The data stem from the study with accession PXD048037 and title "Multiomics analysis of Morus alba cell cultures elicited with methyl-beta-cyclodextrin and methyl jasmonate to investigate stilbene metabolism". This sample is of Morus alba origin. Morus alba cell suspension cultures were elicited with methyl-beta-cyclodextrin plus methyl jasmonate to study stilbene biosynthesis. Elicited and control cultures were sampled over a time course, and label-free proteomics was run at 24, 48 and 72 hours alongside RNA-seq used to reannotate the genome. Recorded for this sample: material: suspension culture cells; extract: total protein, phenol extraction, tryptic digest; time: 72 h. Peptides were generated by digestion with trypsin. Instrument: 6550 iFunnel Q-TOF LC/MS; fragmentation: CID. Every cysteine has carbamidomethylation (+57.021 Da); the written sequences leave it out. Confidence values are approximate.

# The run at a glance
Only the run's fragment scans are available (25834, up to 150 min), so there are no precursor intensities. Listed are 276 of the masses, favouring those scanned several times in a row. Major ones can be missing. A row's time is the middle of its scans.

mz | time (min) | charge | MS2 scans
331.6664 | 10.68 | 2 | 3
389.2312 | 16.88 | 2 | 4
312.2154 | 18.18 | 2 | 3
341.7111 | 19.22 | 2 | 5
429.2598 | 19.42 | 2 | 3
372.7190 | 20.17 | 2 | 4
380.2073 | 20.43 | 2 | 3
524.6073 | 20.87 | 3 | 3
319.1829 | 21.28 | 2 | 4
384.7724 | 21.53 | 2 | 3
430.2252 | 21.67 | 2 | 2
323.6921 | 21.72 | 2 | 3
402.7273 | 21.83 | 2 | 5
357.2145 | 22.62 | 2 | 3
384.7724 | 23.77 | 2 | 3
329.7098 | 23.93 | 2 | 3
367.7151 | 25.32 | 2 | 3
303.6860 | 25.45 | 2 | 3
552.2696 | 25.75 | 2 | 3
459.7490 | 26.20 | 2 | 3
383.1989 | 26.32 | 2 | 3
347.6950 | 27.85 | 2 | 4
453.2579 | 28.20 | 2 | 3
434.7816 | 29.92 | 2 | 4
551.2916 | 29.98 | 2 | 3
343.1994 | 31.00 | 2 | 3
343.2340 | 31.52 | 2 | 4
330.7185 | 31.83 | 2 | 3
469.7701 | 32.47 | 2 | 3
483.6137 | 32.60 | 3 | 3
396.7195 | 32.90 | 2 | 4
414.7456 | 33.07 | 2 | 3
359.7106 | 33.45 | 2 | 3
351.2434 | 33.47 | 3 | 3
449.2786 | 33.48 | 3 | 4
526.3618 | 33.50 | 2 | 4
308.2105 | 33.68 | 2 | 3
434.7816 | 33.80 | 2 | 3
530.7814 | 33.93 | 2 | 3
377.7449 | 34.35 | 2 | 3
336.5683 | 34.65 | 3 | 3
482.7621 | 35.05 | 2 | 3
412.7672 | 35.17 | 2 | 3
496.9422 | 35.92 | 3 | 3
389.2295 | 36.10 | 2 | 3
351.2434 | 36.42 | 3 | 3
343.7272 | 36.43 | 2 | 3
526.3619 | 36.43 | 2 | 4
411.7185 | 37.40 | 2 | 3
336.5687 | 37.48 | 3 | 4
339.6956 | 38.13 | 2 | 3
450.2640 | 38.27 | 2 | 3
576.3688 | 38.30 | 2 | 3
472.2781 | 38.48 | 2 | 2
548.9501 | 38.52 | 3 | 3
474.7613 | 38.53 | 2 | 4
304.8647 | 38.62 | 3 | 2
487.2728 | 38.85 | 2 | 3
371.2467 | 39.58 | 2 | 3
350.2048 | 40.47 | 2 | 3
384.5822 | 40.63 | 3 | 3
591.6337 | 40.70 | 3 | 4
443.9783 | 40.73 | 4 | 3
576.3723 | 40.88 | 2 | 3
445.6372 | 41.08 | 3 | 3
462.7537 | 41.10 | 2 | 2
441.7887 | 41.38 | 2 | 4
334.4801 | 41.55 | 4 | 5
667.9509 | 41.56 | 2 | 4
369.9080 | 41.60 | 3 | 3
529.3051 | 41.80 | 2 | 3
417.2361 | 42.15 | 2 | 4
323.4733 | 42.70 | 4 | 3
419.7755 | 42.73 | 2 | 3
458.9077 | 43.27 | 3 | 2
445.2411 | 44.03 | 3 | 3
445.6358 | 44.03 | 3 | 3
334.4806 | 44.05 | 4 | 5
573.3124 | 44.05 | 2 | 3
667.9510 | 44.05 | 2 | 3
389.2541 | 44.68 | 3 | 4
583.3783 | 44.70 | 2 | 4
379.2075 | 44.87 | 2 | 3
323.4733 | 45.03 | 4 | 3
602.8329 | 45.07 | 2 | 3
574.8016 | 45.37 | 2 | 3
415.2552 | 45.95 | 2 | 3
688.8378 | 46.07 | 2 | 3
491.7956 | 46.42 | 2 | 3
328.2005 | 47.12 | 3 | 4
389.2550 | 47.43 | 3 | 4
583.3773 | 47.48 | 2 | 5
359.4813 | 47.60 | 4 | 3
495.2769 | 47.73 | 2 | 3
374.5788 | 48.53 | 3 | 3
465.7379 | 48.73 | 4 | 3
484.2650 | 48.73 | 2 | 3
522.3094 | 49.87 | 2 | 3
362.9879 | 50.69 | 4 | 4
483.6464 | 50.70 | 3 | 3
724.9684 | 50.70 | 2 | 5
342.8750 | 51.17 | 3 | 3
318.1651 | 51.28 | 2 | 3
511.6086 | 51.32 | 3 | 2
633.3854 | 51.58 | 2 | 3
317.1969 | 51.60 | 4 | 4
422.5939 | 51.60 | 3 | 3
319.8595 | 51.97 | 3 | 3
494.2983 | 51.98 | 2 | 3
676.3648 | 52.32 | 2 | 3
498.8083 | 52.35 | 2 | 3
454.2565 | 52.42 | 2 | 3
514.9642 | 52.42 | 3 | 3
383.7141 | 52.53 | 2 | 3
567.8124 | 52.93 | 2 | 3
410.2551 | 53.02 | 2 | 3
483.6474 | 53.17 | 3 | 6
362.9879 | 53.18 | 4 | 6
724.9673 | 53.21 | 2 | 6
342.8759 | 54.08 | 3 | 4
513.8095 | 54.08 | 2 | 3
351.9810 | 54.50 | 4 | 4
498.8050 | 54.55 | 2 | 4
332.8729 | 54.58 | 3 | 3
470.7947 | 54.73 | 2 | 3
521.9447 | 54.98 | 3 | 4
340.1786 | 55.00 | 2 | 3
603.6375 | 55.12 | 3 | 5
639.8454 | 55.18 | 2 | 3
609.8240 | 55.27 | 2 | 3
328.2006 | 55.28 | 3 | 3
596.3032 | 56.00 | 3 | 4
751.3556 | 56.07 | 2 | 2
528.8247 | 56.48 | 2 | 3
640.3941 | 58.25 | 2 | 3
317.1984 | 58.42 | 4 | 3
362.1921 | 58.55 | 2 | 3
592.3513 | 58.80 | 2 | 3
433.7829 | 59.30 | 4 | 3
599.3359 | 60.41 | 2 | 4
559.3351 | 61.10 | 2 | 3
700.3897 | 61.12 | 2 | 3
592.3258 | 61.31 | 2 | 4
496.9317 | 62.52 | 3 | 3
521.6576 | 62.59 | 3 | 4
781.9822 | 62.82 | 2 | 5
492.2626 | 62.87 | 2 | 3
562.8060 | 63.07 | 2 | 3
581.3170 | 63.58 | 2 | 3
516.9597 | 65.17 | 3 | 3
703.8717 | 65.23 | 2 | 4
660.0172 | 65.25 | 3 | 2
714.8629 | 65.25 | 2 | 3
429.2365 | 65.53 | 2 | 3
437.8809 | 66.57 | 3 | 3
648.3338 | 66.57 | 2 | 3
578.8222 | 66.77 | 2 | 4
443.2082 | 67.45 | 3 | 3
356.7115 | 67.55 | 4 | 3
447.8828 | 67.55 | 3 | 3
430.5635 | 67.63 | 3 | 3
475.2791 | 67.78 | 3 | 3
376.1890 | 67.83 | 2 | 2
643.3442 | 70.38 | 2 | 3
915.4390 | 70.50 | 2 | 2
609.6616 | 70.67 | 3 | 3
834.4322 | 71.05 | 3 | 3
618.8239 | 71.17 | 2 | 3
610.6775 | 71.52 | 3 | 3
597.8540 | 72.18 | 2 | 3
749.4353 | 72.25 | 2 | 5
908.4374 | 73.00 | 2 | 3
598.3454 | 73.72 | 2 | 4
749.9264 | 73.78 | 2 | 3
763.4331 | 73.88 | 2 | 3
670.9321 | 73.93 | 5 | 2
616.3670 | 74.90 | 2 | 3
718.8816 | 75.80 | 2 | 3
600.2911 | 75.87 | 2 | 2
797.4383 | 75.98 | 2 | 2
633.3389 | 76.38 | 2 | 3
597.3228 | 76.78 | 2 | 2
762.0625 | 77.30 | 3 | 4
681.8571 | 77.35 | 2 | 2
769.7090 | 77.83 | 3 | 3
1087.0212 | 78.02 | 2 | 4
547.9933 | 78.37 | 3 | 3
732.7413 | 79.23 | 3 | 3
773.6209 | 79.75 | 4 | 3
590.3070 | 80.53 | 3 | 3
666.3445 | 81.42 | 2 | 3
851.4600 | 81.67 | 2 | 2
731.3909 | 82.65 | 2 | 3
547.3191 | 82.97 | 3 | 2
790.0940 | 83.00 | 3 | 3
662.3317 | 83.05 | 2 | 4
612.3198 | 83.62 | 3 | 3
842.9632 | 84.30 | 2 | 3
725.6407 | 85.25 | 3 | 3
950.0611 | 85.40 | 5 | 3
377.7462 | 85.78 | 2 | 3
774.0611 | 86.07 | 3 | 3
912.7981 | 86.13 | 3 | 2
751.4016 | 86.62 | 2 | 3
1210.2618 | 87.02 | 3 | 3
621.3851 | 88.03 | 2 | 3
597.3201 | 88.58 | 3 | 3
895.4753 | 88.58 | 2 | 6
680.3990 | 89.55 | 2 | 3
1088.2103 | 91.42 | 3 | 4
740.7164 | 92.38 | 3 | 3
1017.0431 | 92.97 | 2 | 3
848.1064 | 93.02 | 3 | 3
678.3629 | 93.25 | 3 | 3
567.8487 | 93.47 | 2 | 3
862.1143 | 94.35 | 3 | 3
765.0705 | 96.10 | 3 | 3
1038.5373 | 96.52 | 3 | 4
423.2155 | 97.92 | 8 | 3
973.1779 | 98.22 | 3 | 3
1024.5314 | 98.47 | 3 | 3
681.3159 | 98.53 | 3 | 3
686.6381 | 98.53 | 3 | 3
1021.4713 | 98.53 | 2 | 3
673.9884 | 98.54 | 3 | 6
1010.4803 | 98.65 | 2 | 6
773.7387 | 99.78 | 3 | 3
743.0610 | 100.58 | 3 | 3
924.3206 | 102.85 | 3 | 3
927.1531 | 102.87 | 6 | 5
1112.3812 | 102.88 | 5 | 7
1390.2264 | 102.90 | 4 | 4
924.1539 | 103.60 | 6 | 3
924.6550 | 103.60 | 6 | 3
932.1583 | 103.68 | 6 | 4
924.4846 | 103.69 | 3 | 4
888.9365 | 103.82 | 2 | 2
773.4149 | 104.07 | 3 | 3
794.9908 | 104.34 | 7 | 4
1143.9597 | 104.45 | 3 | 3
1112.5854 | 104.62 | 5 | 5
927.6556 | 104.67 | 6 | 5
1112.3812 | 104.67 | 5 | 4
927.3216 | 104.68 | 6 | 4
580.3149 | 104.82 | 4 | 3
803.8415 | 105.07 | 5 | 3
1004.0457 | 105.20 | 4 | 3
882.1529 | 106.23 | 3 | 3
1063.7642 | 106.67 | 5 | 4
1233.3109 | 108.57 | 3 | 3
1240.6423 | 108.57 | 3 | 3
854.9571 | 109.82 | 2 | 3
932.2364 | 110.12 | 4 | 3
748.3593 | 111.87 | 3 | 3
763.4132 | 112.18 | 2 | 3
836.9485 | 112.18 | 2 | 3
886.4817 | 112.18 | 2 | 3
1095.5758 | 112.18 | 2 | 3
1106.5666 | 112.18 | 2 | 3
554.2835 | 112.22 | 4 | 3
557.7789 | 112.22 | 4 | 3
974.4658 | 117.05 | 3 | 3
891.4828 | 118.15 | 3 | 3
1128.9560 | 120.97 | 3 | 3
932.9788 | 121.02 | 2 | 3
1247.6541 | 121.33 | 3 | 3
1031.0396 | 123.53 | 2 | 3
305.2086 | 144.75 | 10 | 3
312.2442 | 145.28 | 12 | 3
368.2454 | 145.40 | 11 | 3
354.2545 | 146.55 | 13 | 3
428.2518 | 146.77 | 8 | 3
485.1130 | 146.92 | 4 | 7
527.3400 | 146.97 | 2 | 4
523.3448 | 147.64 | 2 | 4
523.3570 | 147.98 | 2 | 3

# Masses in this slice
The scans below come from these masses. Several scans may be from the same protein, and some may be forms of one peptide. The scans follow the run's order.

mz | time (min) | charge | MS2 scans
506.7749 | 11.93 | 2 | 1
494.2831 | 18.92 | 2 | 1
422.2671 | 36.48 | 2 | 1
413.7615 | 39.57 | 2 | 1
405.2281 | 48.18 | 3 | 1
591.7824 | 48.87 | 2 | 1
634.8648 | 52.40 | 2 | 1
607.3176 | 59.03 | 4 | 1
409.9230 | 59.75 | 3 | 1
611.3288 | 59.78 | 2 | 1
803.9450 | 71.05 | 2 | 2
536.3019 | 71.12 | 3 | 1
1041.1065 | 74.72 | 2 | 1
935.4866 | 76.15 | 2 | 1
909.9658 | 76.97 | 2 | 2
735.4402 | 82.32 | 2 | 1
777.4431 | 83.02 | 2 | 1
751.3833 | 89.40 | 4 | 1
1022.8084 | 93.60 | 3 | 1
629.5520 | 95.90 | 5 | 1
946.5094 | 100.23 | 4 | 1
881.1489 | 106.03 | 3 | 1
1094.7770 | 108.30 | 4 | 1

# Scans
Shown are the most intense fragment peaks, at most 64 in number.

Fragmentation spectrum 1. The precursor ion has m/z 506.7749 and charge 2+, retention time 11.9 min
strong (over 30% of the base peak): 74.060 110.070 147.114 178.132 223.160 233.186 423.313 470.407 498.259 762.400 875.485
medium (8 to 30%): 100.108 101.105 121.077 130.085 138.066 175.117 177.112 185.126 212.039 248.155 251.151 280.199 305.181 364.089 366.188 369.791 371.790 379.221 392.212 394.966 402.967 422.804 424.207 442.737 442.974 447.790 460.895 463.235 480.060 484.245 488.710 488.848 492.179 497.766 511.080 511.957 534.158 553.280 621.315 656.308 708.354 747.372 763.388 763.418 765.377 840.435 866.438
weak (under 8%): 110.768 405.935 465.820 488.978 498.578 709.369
Likeliest peptide: HIQELSGTK - high, 99%
Source protein: phosphopyruvate hydratase (L484_004312, W9SEQ1, Morus notabilis)
Explained peaks: 762.400: y7; 74.060: T immonium; 498.259: prec-NH3(2+); 110.070: H immonium; 147.114: y1; 875.485: y8; 223.160: a2; 392.212: y4; 305.181: y3; 497.766: prec-H2O(2+); 130.085: y1-NH3; 251.151: b2; 708.354: b6; 747.372: b7-H2O; 866.438: b8; 765.377: b7

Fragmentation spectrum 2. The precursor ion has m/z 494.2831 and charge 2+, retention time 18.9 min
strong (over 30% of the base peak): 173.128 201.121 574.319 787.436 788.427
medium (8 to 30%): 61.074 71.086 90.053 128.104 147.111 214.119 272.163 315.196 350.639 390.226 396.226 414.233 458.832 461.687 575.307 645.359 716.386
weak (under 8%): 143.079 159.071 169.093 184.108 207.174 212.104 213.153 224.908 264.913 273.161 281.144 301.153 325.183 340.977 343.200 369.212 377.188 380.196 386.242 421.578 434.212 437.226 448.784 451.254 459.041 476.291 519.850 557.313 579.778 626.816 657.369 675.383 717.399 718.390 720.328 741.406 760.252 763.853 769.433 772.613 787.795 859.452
Likeliest peptide: SIAAAPSAATK - fairly high, 90%
Source protein: phosphopyruvate hydratase (L484_004312, W9SEQ1, Morus notabilis)
Explained peaks: 173.128: a2; 787.436: y9; 201.121: b2; 574.319: y6; 716.386: y8; 214.119: AAA internal; 272.163: b3; 645.359: y7; 414.233: b5; 396.226: b5-H2O; 147.111: y1; 343.200: b4; 386.242: a5; 769.433: y9-H2O; 325.183: b4-H2O

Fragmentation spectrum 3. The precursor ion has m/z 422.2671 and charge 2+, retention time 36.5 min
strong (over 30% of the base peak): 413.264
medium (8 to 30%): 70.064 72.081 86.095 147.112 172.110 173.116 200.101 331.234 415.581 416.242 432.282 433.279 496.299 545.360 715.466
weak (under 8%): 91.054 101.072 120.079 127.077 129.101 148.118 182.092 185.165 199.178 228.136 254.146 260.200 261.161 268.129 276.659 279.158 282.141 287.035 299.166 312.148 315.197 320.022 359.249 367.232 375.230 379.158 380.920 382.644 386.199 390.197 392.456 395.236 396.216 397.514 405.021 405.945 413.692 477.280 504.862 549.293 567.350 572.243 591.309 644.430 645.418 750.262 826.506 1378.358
Likeliest peptide: QAVLTAIK - high, 99%
Source protein: Putative NAD(P)H-dependent oxidoreductase 1 (L484_012247, W9RMY9, Morus notabilis)
Explained peaks: 413.264: prec-H2O(2+); 432.282: y4; 545.360: y5; 86.095: L/I immonium; 147.112: y1; 331.234: y3; 72.081: V immonium; 200.101: b2; 715.466: y7; 172.110: a2; 644.430: y6; 282.141: b3-NH3; 101.072: a1; 182.092: b2-H2O; 299.166: b3; 260.200: y2; 129.101: y1-H2O

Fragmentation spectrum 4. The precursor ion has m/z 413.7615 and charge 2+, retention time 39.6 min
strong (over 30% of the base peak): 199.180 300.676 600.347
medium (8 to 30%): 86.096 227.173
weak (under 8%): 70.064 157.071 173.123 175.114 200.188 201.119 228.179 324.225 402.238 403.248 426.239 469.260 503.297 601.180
Likeliest peptide: LIPTLNR - fairly high, 85%
Source protein: Protein groES (L484_010016, W9QG08, Morus notabilis)
Explained peaks: 300.676: y5(2+); 600.347: y5; 199.180: a2; 227.173: b2; 86.096: L/I immonium; 70.064: P immonium; 503.297: y4; 402.238: y3; 324.225: b3; 228.179: b2 13C

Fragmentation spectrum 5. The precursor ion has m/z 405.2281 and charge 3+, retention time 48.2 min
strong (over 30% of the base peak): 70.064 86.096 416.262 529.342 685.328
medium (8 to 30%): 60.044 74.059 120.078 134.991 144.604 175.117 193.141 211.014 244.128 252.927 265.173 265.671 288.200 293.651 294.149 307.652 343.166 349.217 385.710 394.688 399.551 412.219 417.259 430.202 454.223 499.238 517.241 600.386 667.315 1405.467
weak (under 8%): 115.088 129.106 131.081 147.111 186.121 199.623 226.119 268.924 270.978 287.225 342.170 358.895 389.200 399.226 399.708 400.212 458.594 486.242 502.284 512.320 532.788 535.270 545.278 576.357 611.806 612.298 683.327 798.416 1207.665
Likeliest peptide: DKWSPALQIR - high, 99%
Source protein: E2 ubiquitin-conjugating enzyme (L484_004811, W9RHZ4, Morus notabilis)
Explained peaks: 70.064: P immonium; 86.096: L/I immonium; 529.342: y4; 416.262: y3; 685.328: b6; 175.117: y1; 307.652: b5(2+); 517.241: b4; 265.173: y4(2+); 349.217: y6(2+); 288.200: y2; 600.386: y5; 60.044: S immonium; 343.166: b6(2+); 499.238: b4-H2O; 667.315: b6-H2O; 244.128: b2; 144.604: y2(2+); 399.551: prec-NH3(3+); 430.202: b3; 399.226: prec-H2O(3+); 512.320: y4-NH3; 400.212: b7(2+) 13C; 399.708: b7(2+); 226.119: b2-H2O; 798.416: b7

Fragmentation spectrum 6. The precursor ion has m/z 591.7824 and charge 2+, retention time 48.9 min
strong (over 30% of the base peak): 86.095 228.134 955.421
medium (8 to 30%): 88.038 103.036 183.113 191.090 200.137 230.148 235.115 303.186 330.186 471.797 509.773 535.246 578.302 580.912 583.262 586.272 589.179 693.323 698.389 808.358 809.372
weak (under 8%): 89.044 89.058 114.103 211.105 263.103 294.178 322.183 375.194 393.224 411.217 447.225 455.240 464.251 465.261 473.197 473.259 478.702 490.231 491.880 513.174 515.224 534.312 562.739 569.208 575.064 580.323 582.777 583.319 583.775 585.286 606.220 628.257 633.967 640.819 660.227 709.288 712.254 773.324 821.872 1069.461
Likeliest peptide: LNFDDNAAFR - high, 99%
Source protein: Succinate--CoA ligase [ADP-forming] subunit beta, mitochondrial (L484_005931, W9R0G6, Morus notabilis)
Explained peaks: 86.095: L/I immonium; 228.134: b2; 955.421: y8; 200.137: a2; 578.302: y5; 808.358: y7; 693.323: y6; 535.246: y9(2+); 88.038: D immonium; 583.262: prec-NH3(2+); 1069.461: y9; 263.103: FD internal; 393.224: y3; 773.324: b7-NH3; 490.231: b4; 211.105: b2-NH3; 582.777: prec-H2O(2+); 322.183: y2; 473.197: b4-NH3

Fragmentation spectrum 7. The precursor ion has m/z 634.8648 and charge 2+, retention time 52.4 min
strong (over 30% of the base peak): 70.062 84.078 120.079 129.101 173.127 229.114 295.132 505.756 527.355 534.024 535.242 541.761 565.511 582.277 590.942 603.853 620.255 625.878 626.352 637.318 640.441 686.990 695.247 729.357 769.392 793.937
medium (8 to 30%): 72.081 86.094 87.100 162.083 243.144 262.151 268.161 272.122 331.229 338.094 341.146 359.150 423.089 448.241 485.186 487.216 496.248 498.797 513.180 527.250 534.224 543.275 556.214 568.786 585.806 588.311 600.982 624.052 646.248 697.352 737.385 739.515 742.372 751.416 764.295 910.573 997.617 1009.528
Likeliest peptide: (+27.99)-DKSGNVLPVALK - medium, 80%
Source protein: Protein groES (L484_010016, W9QG08, Morus notabilis), if the peptide is right
Explained peaks: 129.101: y1-H2O; 527.355: y5; 626.352: prec-NH3(2+); 70.062: P immonium; 640.441: y6; 331.229: y3; 359.150: b3; 72.081: V immonium; 742.372: b7; 1009.528: b10; 910.573: y9; 86.094: L/I immonium; 341.146: b3-H2O; 272.122: b2; 739.515: y7; 997.617: y10

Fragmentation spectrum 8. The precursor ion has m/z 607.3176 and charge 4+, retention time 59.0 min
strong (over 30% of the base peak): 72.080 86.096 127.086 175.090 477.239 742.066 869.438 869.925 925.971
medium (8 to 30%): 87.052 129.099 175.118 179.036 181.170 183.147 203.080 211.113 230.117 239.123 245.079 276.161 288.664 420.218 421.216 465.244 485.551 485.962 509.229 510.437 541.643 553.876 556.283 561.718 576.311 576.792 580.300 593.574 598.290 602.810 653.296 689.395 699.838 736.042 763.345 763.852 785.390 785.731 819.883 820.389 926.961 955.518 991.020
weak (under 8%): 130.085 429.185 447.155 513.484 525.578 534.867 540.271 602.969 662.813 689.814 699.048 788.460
Likeliest peptide: AMEDAGLKKSDIHEIVLVGGSTR - fairly high, 90%
Source protein: Luminal-binding protein 2 (L484_002848, W9RPN1, Morus notabilis)
Explained peaks: 477.239: y5; 72.080: V immonium; 86.096: L/I immonium; 175.090: a2; 742.066: y21(3+); 869.438: b16(2+); 925.971: b17(2+); 420.218: y4; 576.311: y6; 785.731: y22(3+); 175.118: y1; 288.664: y6(2+); 230.117: y5-H2O(2+); 602.810: prec-H2O(4+); 239.123: y5(2+); 203.080: b2; 276.161: y2; 689.395: y7; 788.460: y8; 699.048: y20(3+); 447.155: b4

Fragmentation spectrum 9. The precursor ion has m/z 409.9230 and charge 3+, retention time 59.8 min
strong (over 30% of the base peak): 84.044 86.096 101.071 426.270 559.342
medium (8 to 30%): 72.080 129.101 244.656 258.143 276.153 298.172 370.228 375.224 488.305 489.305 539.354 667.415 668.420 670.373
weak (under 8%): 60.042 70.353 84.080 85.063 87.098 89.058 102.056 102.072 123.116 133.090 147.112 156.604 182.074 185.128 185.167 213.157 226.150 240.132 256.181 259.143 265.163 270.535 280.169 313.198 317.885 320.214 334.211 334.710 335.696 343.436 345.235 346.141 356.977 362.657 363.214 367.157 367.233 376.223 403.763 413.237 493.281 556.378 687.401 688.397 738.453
Likeliest peptide: unassigned

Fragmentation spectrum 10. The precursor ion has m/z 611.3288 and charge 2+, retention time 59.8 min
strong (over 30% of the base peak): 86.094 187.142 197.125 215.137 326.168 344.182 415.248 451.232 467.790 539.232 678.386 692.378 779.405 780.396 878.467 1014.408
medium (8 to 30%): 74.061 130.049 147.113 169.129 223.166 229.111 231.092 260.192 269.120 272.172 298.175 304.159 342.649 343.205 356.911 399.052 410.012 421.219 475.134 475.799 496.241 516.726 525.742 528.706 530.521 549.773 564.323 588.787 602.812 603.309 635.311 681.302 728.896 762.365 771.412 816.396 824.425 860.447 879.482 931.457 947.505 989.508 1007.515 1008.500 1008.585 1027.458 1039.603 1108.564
Likeliest peptide: LTEVSQLFER - high, 99%
Source protein: 26S proteasome non-ATPase regulatory subunit RPN12A (L484_007834, W9RWK4, Morus notabilis)
Explained peaks: 86.094: L/I immonium; 326.168: b3-H2O; 878.467: y7; 187.142: a2; 344.182: b3; 779.405: y6; 451.232: y3; 197.125: b2-H2O; 215.137: b2; 692.378: y5; 1007.515: y8; 74.061: T immonium; 564.323: y4; 771.412: b7; 1108.564: y9; 602.812: prec-NH3(2+); 762.365: y6-NH3; 304.159: y2; 860.447: y7-H2O; 989.508: y8-H2O

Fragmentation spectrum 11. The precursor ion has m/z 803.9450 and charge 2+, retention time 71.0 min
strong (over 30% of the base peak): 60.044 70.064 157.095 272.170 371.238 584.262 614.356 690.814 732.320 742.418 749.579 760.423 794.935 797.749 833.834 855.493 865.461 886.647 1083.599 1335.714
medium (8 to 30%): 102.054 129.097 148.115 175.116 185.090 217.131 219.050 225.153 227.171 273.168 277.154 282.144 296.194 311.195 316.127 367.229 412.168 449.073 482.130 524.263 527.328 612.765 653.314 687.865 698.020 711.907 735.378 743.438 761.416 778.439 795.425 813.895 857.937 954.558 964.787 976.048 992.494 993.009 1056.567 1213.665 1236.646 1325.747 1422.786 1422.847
Likeliest peptide: SPPIEEVIQSGVVPR - high, 99%
Source protein: Importin subunit alpha (L484_006217, W9R5N1, Morus notabilis)
Explained peaks: 157.095: a2; 70.064: P immonium; 272.170: y2; 371.238: y3; 742.418: y7; 614.356: y6; 865.461: b8; 1335.714: b13; 794.935: prec-H2O(2+); 760.423: y14(2+); 855.493: y8; 60.044: a1; 1083.599: y10; 1422.786: y13; 653.314: b6; 185.090: b2; 102.054: E immonium; 711.907: y13(2+); 524.263: b5; 1236.646: b12; 527.328: y5; 296.194: VVP internal; 795.425: prec-NH3(2+); 1325.747: y12; 282.144: b3; 954.558: y9; 175.116: y1

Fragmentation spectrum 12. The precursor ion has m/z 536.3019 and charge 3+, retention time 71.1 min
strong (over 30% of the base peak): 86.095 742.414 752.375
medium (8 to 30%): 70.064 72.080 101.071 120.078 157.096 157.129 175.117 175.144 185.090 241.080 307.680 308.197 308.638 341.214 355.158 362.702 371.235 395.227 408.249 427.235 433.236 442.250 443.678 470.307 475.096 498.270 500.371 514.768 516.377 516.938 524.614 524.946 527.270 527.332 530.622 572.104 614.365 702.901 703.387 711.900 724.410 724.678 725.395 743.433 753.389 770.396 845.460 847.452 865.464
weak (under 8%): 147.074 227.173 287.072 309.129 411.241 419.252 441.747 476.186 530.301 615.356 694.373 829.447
Same neutral mass as scan 11, at another charge and at about the same time. Shared peaks include that scan's b2, b8, y1, y3, y5, y6, y7 and y13(2+).
Likeliest peptide: SPPIEEVIQSGVVPR - high, 99%
Source protein: Importin subunit alpha (L484_006217, W9R5N1, Morus notabilis)
Explained peaks: 86.095: L/I immonium; 752.375: b7; 742.414: y7; 70.064: P immonium; 527.332: y5; 614.365: y6; 157.096: a2; 72.080: V immonium; 307.680: y6(2+); 362.702: y7-H2O(2+); 101.071: Q immonium; 703.387: y13-NH3(2+); 470.307: y4; 175.117: y1; 530.622: prec-NH3(3+); 865.464: b8; 185.090: b2; 341.214: VIQ internal; 308.197: PPI internal; 847.452: b8-H2O; 725.395: y7-NH3; 702.901: y13-H2O(2+); 395.227: b4; 711.900: y13(2+); 371.235: y3; 724.410: y7-H2O; 419.252: y8-H2O(2+); 530.301: prec-H2O(3+)

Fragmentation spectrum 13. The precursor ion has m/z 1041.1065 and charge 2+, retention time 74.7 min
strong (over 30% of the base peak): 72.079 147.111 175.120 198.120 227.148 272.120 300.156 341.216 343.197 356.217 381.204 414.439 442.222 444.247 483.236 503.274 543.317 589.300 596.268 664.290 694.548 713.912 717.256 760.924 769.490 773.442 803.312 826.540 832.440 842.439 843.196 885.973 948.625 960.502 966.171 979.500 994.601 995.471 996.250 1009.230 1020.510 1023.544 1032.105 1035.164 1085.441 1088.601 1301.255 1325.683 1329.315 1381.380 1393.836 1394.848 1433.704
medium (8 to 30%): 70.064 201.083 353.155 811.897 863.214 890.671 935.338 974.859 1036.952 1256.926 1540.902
Likeliest peptide: VAEAVAFTAVKPQLLVEAPK - fairly high, 90%
Source protein: VOC domain-containing protein (L484_015849, W9RDZ4, Morus notabilis)
Explained peaks: 72.079: V immonium; 147.111: y1; 1394.848: y13 13C; 994.601: y9; 842.439: b9-H2O; 1393.836: y13; 300.156: b3; 1032.105: prec-H2O(2+); 444.247: y4; 543.317: y5; 769.490: y7; 70.064: P immonium; 1540.902: y14

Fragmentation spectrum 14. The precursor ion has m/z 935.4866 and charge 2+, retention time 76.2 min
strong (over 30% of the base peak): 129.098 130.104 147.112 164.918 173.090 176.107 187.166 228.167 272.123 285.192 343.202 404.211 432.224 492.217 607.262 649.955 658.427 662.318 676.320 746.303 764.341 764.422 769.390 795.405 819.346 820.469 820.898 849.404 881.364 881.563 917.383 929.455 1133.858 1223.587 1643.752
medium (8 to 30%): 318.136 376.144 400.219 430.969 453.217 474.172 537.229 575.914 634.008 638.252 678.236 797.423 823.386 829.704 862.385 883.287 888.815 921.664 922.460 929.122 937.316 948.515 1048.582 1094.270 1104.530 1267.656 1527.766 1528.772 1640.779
Likeliest peptide: VKDPYGYVWLICSAAK - fairly high, 90%
Source protein: VOC domain-containing protein (L484_015849, W9RDZ4, Morus notabilis)
Explained peaks: 228.167: b2; 147.112: y1; 343.202: b3; 795.405: a7; 1528.772: y13 13C; 1267.656: y11; 948.515: y8; 1527.766: y13; 922.460: b8; 453.217: b8-NH3(2+); 823.386: b7

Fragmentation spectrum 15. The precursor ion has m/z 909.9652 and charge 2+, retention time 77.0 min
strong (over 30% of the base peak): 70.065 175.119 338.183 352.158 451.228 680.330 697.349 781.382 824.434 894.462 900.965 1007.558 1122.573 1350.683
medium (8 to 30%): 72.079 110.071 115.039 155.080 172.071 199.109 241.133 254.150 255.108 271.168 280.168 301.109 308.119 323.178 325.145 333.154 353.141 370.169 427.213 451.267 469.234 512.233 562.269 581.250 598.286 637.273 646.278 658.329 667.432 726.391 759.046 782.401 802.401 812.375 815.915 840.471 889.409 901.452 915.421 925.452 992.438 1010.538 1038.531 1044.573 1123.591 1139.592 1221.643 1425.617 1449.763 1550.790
Likeliest peptide: GNPTVEVDLITDNLYR - high, 99%
Source protein: phosphopyruvate hydratase (L484_004312, W9SEQ1, Morus notabilis)
Explained peaks: 824.434: y14(2+); 1350.683: y11; 451.228: b5-H2O; 697.349: b7; 680.330: y5; 352.158: b4-H2O; 175.119: y1; 781.382: y6; 1122.573: y9; 894.462: y7; 900.965: prec-H2O(2+); 338.183: y2; 1007.558: y8; 70.065: P immonium; 901.452: prec-NH3(2+); 1221.643: y10; 1449.763: y12; 925.452: b9; 199.109: PT internal; 469.234: b5; 241.133: a3; 72.079: V immonium; 370.169: b4; 451.267: y3; 598.286: b6; 581.250: b6-NH3; 1038.531: b10; 1139.592: b11; 172.071: b2; 815.915: y14-NH3(2+); 353.141: b4-NH3; 1550.790: y13; 812.375: b8

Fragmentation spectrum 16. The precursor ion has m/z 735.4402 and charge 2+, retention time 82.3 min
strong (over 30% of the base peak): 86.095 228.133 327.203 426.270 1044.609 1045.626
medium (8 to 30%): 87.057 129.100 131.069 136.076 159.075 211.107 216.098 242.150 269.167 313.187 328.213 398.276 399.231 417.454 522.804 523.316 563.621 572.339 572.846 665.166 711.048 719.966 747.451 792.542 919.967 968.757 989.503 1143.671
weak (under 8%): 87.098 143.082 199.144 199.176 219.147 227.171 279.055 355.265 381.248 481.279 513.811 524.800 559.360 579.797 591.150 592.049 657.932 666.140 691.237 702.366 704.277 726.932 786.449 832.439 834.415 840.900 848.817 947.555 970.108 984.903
Likeliest peptide: LNVVPTVTMLGVVK - fairly high, 90%
Source protein: V-type proton ATPase subunit D (L484_000107, W9SN12, Morus notabilis)
Explained peaks: 327.203: b3; 228.133: b2; 1044.609: y10; 426.270: b4; 86.095: L/I immonium; 572.846: y11(2+) 13C; 572.339: y11(2+); 522.804: y10(2+); 1143.671: y11; 313.187: NVV internal; 523.316: b5; 211.107: b2-NH3; 129.100: y1-H2O; 747.451: y7; 398.276: a4; 513.811: y10-H2O(2+); 199.144: VV internal; 726.932: prec-NH3(2+); 87.098: L/I immonium 13C; 947.555: y9

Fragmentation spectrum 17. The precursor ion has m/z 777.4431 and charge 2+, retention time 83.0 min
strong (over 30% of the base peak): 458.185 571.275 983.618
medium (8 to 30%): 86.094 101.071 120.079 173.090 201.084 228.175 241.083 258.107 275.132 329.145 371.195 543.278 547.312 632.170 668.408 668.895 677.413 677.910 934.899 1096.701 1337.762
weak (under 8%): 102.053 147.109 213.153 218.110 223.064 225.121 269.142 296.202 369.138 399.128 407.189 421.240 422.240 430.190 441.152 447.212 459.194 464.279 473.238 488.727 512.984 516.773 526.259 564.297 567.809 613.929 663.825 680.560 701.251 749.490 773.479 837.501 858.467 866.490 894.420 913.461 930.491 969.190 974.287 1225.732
Likeliest peptide: AEQELPLILSAELK - fairly high, 90%
Source protein: VOC domain-containing protein (L484_015849, W9RDZ4, Morus notabilis)
Explained peaks: 983.618: y9; 571.275: b5; 458.185: b4; 258.107: EQ internal; 547.312: y5; 329.145: b3; 543.278: a5; 201.084: b2; 371.195: QEL internal; 1096.701: y10; 668.895: y12-NH3(2+); 668.408: y12-H2O(2+); 101.071: Q immonium; 677.413: y12(2+); 86.094: L/I immonium; 173.090: a2; 1225.732: y11; 773.479: y7

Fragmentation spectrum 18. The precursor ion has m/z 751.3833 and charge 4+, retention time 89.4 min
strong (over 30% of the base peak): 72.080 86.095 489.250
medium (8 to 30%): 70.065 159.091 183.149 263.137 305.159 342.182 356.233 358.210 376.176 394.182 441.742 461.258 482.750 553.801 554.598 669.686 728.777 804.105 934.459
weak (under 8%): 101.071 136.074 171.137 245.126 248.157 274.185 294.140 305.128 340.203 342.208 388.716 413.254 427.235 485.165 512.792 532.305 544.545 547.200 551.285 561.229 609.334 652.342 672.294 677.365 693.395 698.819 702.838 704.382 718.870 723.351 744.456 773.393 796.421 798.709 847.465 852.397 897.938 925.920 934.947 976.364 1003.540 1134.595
Likeliest peptide: no confident match

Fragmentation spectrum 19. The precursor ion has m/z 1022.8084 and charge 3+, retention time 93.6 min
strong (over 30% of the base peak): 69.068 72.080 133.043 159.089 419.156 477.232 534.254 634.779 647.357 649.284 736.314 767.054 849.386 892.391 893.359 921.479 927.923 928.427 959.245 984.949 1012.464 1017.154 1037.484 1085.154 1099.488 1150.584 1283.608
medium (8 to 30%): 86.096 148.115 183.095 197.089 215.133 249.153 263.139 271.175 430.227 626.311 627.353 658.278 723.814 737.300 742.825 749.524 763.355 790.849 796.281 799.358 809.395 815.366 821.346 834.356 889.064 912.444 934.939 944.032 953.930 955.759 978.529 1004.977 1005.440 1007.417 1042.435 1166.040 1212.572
Likeliest peptide: LIHSNDEEVLTDACWALSYLSDGTNDK - high, 99%
Source protein: Importin subunit alpha (L484_006217, W9R5N1, Morus notabilis)
Explained peaks: 1099.488: y10; 736.314: y7; 849.386: y8; 928.427: b16(2+) 13C; 159.089: W immonium; 72.080: V immonium; 1283.608: y12; 133.043: C(cam) immonium; 1012.464: y9; 649.284: y6; 1150.584: b10; 534.254: y5; 927.923: b16(2+); 477.232: y4; 1037.484: b9; 892.391: b15(2+); 1212.572: y11; 809.395: b7; 815.366: y14(2+); 790.849: b14-NH3(2+); 626.311: b11(2+); 86.096: L/I immonium; 799.358: b14(2+); 1166.040: b20(2+)

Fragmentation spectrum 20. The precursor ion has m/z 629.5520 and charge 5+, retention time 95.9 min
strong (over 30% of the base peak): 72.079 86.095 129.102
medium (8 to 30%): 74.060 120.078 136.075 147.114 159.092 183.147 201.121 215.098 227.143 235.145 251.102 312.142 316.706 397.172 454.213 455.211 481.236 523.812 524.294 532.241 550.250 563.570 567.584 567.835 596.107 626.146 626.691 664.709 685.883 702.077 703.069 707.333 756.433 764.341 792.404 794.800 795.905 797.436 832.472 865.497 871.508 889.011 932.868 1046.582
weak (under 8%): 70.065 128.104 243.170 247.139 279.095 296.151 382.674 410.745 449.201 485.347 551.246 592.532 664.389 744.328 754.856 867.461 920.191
Likeliest peptide: LGTDYVDLYLIHWPVALKPETSFPIKK - fairly high, 90%
Source protein: Putative NAD(P)H-dependent oxidoreductase 1 (L484_012247, W9RMY9, Morus notabilis)
Explained peaks: 86.095: L/I immonium; 72.079: V immonium; 129.102: y1-H2O; 832.472: y21(3+); 136.075: Y immonium; 756.433: y19(3+); 702.077: y18(3+); 626.691: y16(3+); 764.341: b7; 550.250: b5; 74.060: y1(2+); 251.102: DY-CO internal; 532.241: b5-H2O; 865.497: y22(3+); 1046.582: y9; 316.706: y5(2+); 626.146: prec-NH3(5+); 159.092: W immonium; 147.114: y1; 410.745: y7(2+); 70.065: P immonium; 485.347: y4; 279.095: DY internal; 664.389: y17(3+)

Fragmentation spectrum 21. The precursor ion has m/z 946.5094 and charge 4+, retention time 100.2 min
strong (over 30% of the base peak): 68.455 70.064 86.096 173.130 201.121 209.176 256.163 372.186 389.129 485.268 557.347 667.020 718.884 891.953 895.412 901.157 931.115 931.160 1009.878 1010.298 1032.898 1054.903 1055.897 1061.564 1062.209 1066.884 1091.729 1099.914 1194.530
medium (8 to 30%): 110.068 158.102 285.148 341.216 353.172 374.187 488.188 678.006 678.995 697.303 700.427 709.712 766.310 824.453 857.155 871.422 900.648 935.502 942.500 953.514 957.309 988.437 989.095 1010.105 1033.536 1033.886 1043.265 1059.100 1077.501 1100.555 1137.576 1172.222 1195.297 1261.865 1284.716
Likeliest peptide: TVGNIVTGDDLQTQVIIQHQALPCLLNLLNTNHK isolated at M+2 - low, 55%
Source protein: Importin subunit alpha (L484_006217, W9R5N1, Morus notabilis), if the peptide is right
Explained peaks: 86.096: L/I immonium; 201.121: b2; 1032.898: y27(3+); 173.130: a2; 485.268: b5; 372.186: b4; 718.884: y12(2+); 70.064: P immonium; 389.129: TGDD internal; 935.502: y8-H2O; 953.514: y8; 1284.716: y22(2+); 341.216: QVI internal; 709.712: y18(3+)

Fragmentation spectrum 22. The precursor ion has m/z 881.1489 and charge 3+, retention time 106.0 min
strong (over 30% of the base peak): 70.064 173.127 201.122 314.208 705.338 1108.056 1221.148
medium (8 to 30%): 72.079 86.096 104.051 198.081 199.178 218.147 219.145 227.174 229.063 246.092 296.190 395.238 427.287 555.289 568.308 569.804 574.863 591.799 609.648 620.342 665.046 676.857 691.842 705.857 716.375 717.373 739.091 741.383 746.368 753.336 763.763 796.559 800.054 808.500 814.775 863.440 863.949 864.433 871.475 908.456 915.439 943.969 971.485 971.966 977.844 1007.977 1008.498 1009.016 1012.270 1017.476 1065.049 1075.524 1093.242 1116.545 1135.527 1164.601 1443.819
Likeliest peptide: TVLLSIQALLSAPNPDDPLSENIAK with a sodium ion in place of a proton (+21.982 Da); the site is not settled - very low, 30%
Source protein: E2 ubiquitin-conjugating enzyme (L484_004811, W9RHZ4, Morus notabilis), if the peptide is right
Explained peaks: 173.127: a2; 201.122: b2; 1108.056: y21(2+); 70.064: P immonium; 314.208: b3; 1221.148: y23(2+); 218.147: y2; 871.475: y8; 1164.601: y22(2+); 86.096: L/I immonium; 808.500: b8-H2O; 72.079: V immonium; 427.287: b4; 227.174: LL internal; 943.969: y18(2+); 908.456: y17(2+); 199.178: LL-CO internal; 1008.498: y9

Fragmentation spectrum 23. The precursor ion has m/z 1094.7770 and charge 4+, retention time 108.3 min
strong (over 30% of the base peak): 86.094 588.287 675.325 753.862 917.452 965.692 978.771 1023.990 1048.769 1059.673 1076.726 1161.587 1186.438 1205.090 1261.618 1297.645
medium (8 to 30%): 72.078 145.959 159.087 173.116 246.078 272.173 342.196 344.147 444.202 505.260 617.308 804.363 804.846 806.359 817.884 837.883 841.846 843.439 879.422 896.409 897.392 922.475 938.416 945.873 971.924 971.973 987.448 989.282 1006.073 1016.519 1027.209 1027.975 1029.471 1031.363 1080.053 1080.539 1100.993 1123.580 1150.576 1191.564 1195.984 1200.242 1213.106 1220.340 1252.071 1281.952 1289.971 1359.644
Likeliest peptide: LIHSNDEEVLTDACWALSYLSDGTNDKIQAVIESGVCPR - fairly high, 90%
Source protein: Importin subunit alpha (L484_006217, W9R5N1, Morus notabilis)
Explained peaks: 1205.090: y22(2+); 917.452: y8; 86.094: L/I immonium; 1261.618: y23(2+); 588.287: y5; 675.325: y6; 1161.587: y21(2+); 1191.564: b32(3+); 617.308: b11-H2O(2+); 938.416: b8; 1080.053: y20(2+); 1100.993: b19-NH3(2+); 72.078: V immonium; 843.439: y15(2+); 922.475: y17(2+); 1027.975: b18(2+); 1150.576: b10; 1016.519: y9; 272.173: y2; 804.363: y7

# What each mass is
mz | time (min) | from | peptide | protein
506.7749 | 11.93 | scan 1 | HIQELSGTK | phosphopyruvate hydratase (W9SEQ1)
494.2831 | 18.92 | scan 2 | SIAAAPSAATK | phosphopyruvate hydratase (W9SEQ1)
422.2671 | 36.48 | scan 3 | QAVLTAIK | Putative NAD(P)H-dependent oxidoreductase 1 (W9RMY9)
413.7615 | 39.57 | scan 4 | LIPTLNR | Protein groES (W9QG08)
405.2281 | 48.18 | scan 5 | DKWSPALQIR | E2 ubiquitin-conjugating enzyme (W9RHZ4)
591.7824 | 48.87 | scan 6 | LNFDDNAAFR | Succinate--CoA ligase [ADP-forming] subunit beta, mitochondrial (W9R0G6)
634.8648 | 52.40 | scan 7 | (+27.99)-DKSGNVLPVALK (uncertain) | Protein groES (W9QG08), if the peptide is right
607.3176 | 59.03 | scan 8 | AMEDAGLKKSDIHEIVLVGGSTR | Luminal-binding protein 2 (W9RPN1)
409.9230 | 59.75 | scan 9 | unknown | -
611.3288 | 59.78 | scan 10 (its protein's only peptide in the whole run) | LTEVSQLFER | 26S proteasome non-ATPase regulatory subunit RPN12A (W9RWK4) (rests on one peptide)
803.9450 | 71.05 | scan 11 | SPPIEEVIQSGVVPR | Importin subunit alpha (W9R5N1)
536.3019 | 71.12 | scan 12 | SPPIEEVIQSGVVPR | Importin subunit alpha (W9R5N1)
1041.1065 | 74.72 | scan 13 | VAEAVAFTAVKPQLLVEAPK | VOC domain-containing protein (W9RDZ4)
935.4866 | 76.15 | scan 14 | VKDPYGYVWLICSAAK | VOC domain-containing protein (W9RDZ4)
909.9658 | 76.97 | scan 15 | GNPTVEVDLITDNLYR | phosphopyruvate hydratase (W9SEQ1)
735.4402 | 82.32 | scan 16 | LNVVPTVTMLGVVK | V-type proton ATPase subunit D (W9SN12)
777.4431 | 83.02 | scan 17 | AEQELPLILSAELK | VOC domain-containing protein (W9RDZ4)
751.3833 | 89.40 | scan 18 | unknown | -
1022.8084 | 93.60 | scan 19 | LIHSNDEEVLTDACWALSYLSDGTNDK | Importin subunit alpha (W9R5N1)
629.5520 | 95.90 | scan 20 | LGTDYVDLYLIHWPVALKPETSFPIKK | Putative NAD(P)H-dependent oxidoreductase 1 (W9RMY9)
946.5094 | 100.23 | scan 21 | TVGNIVTGDDLQTQVIIQHQALPCLLNLLNTNHK isolated at M+2 (uncertain) | Importin subunit alpha (W9R5N1), if the peptide is right
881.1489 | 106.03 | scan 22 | TVLLSIQALLSAPNPDDPLSENIAK and a sodium ion in place of a proton (+21.982 Da), position not fixed by the fragments (only a guess) | E2 ubiquitin-conjugating enzyme (W9RHZ4), if the peptide is right
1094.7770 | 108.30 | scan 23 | LIHSNDEEVLTDACWALSYLSDGTNDKIQAVIESGVCPR | Importin subunit alpha (W9R5N1)

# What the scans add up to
- Scans 1, 2 and 15: 3 peptides of phosphopyruvate hydratase (L484_004312, W9SEQ1, Morus notabilis). These scans cover residues 50-60, 80-95 and 194-202 of its 538 residues.
- Scans 3 and 20: 2 peptides of Putative NAD(P)H-dependent oxidoreductase 1 (L484_012247, W9RMY9, Morus notabilis). These scans cover residues 37-44 and 108-134 of its 323 residues.
- Scans 11, 12, 19 and 23: 3 peptides of Importin subunit alpha (L484_006217, W9R5N1, Morus notabilis). These scans cover residues 105-119 and 250-288 of its 530 residues. Scan 21 may belong here too.
- Scans 13, 14 and 17: 3 peptides of VOC domain-containing protein (L484_015849, W9RDZ4, Morus notabilis). These scans cover residues 14-33, 60-73 and 142-157 of its 164 residues.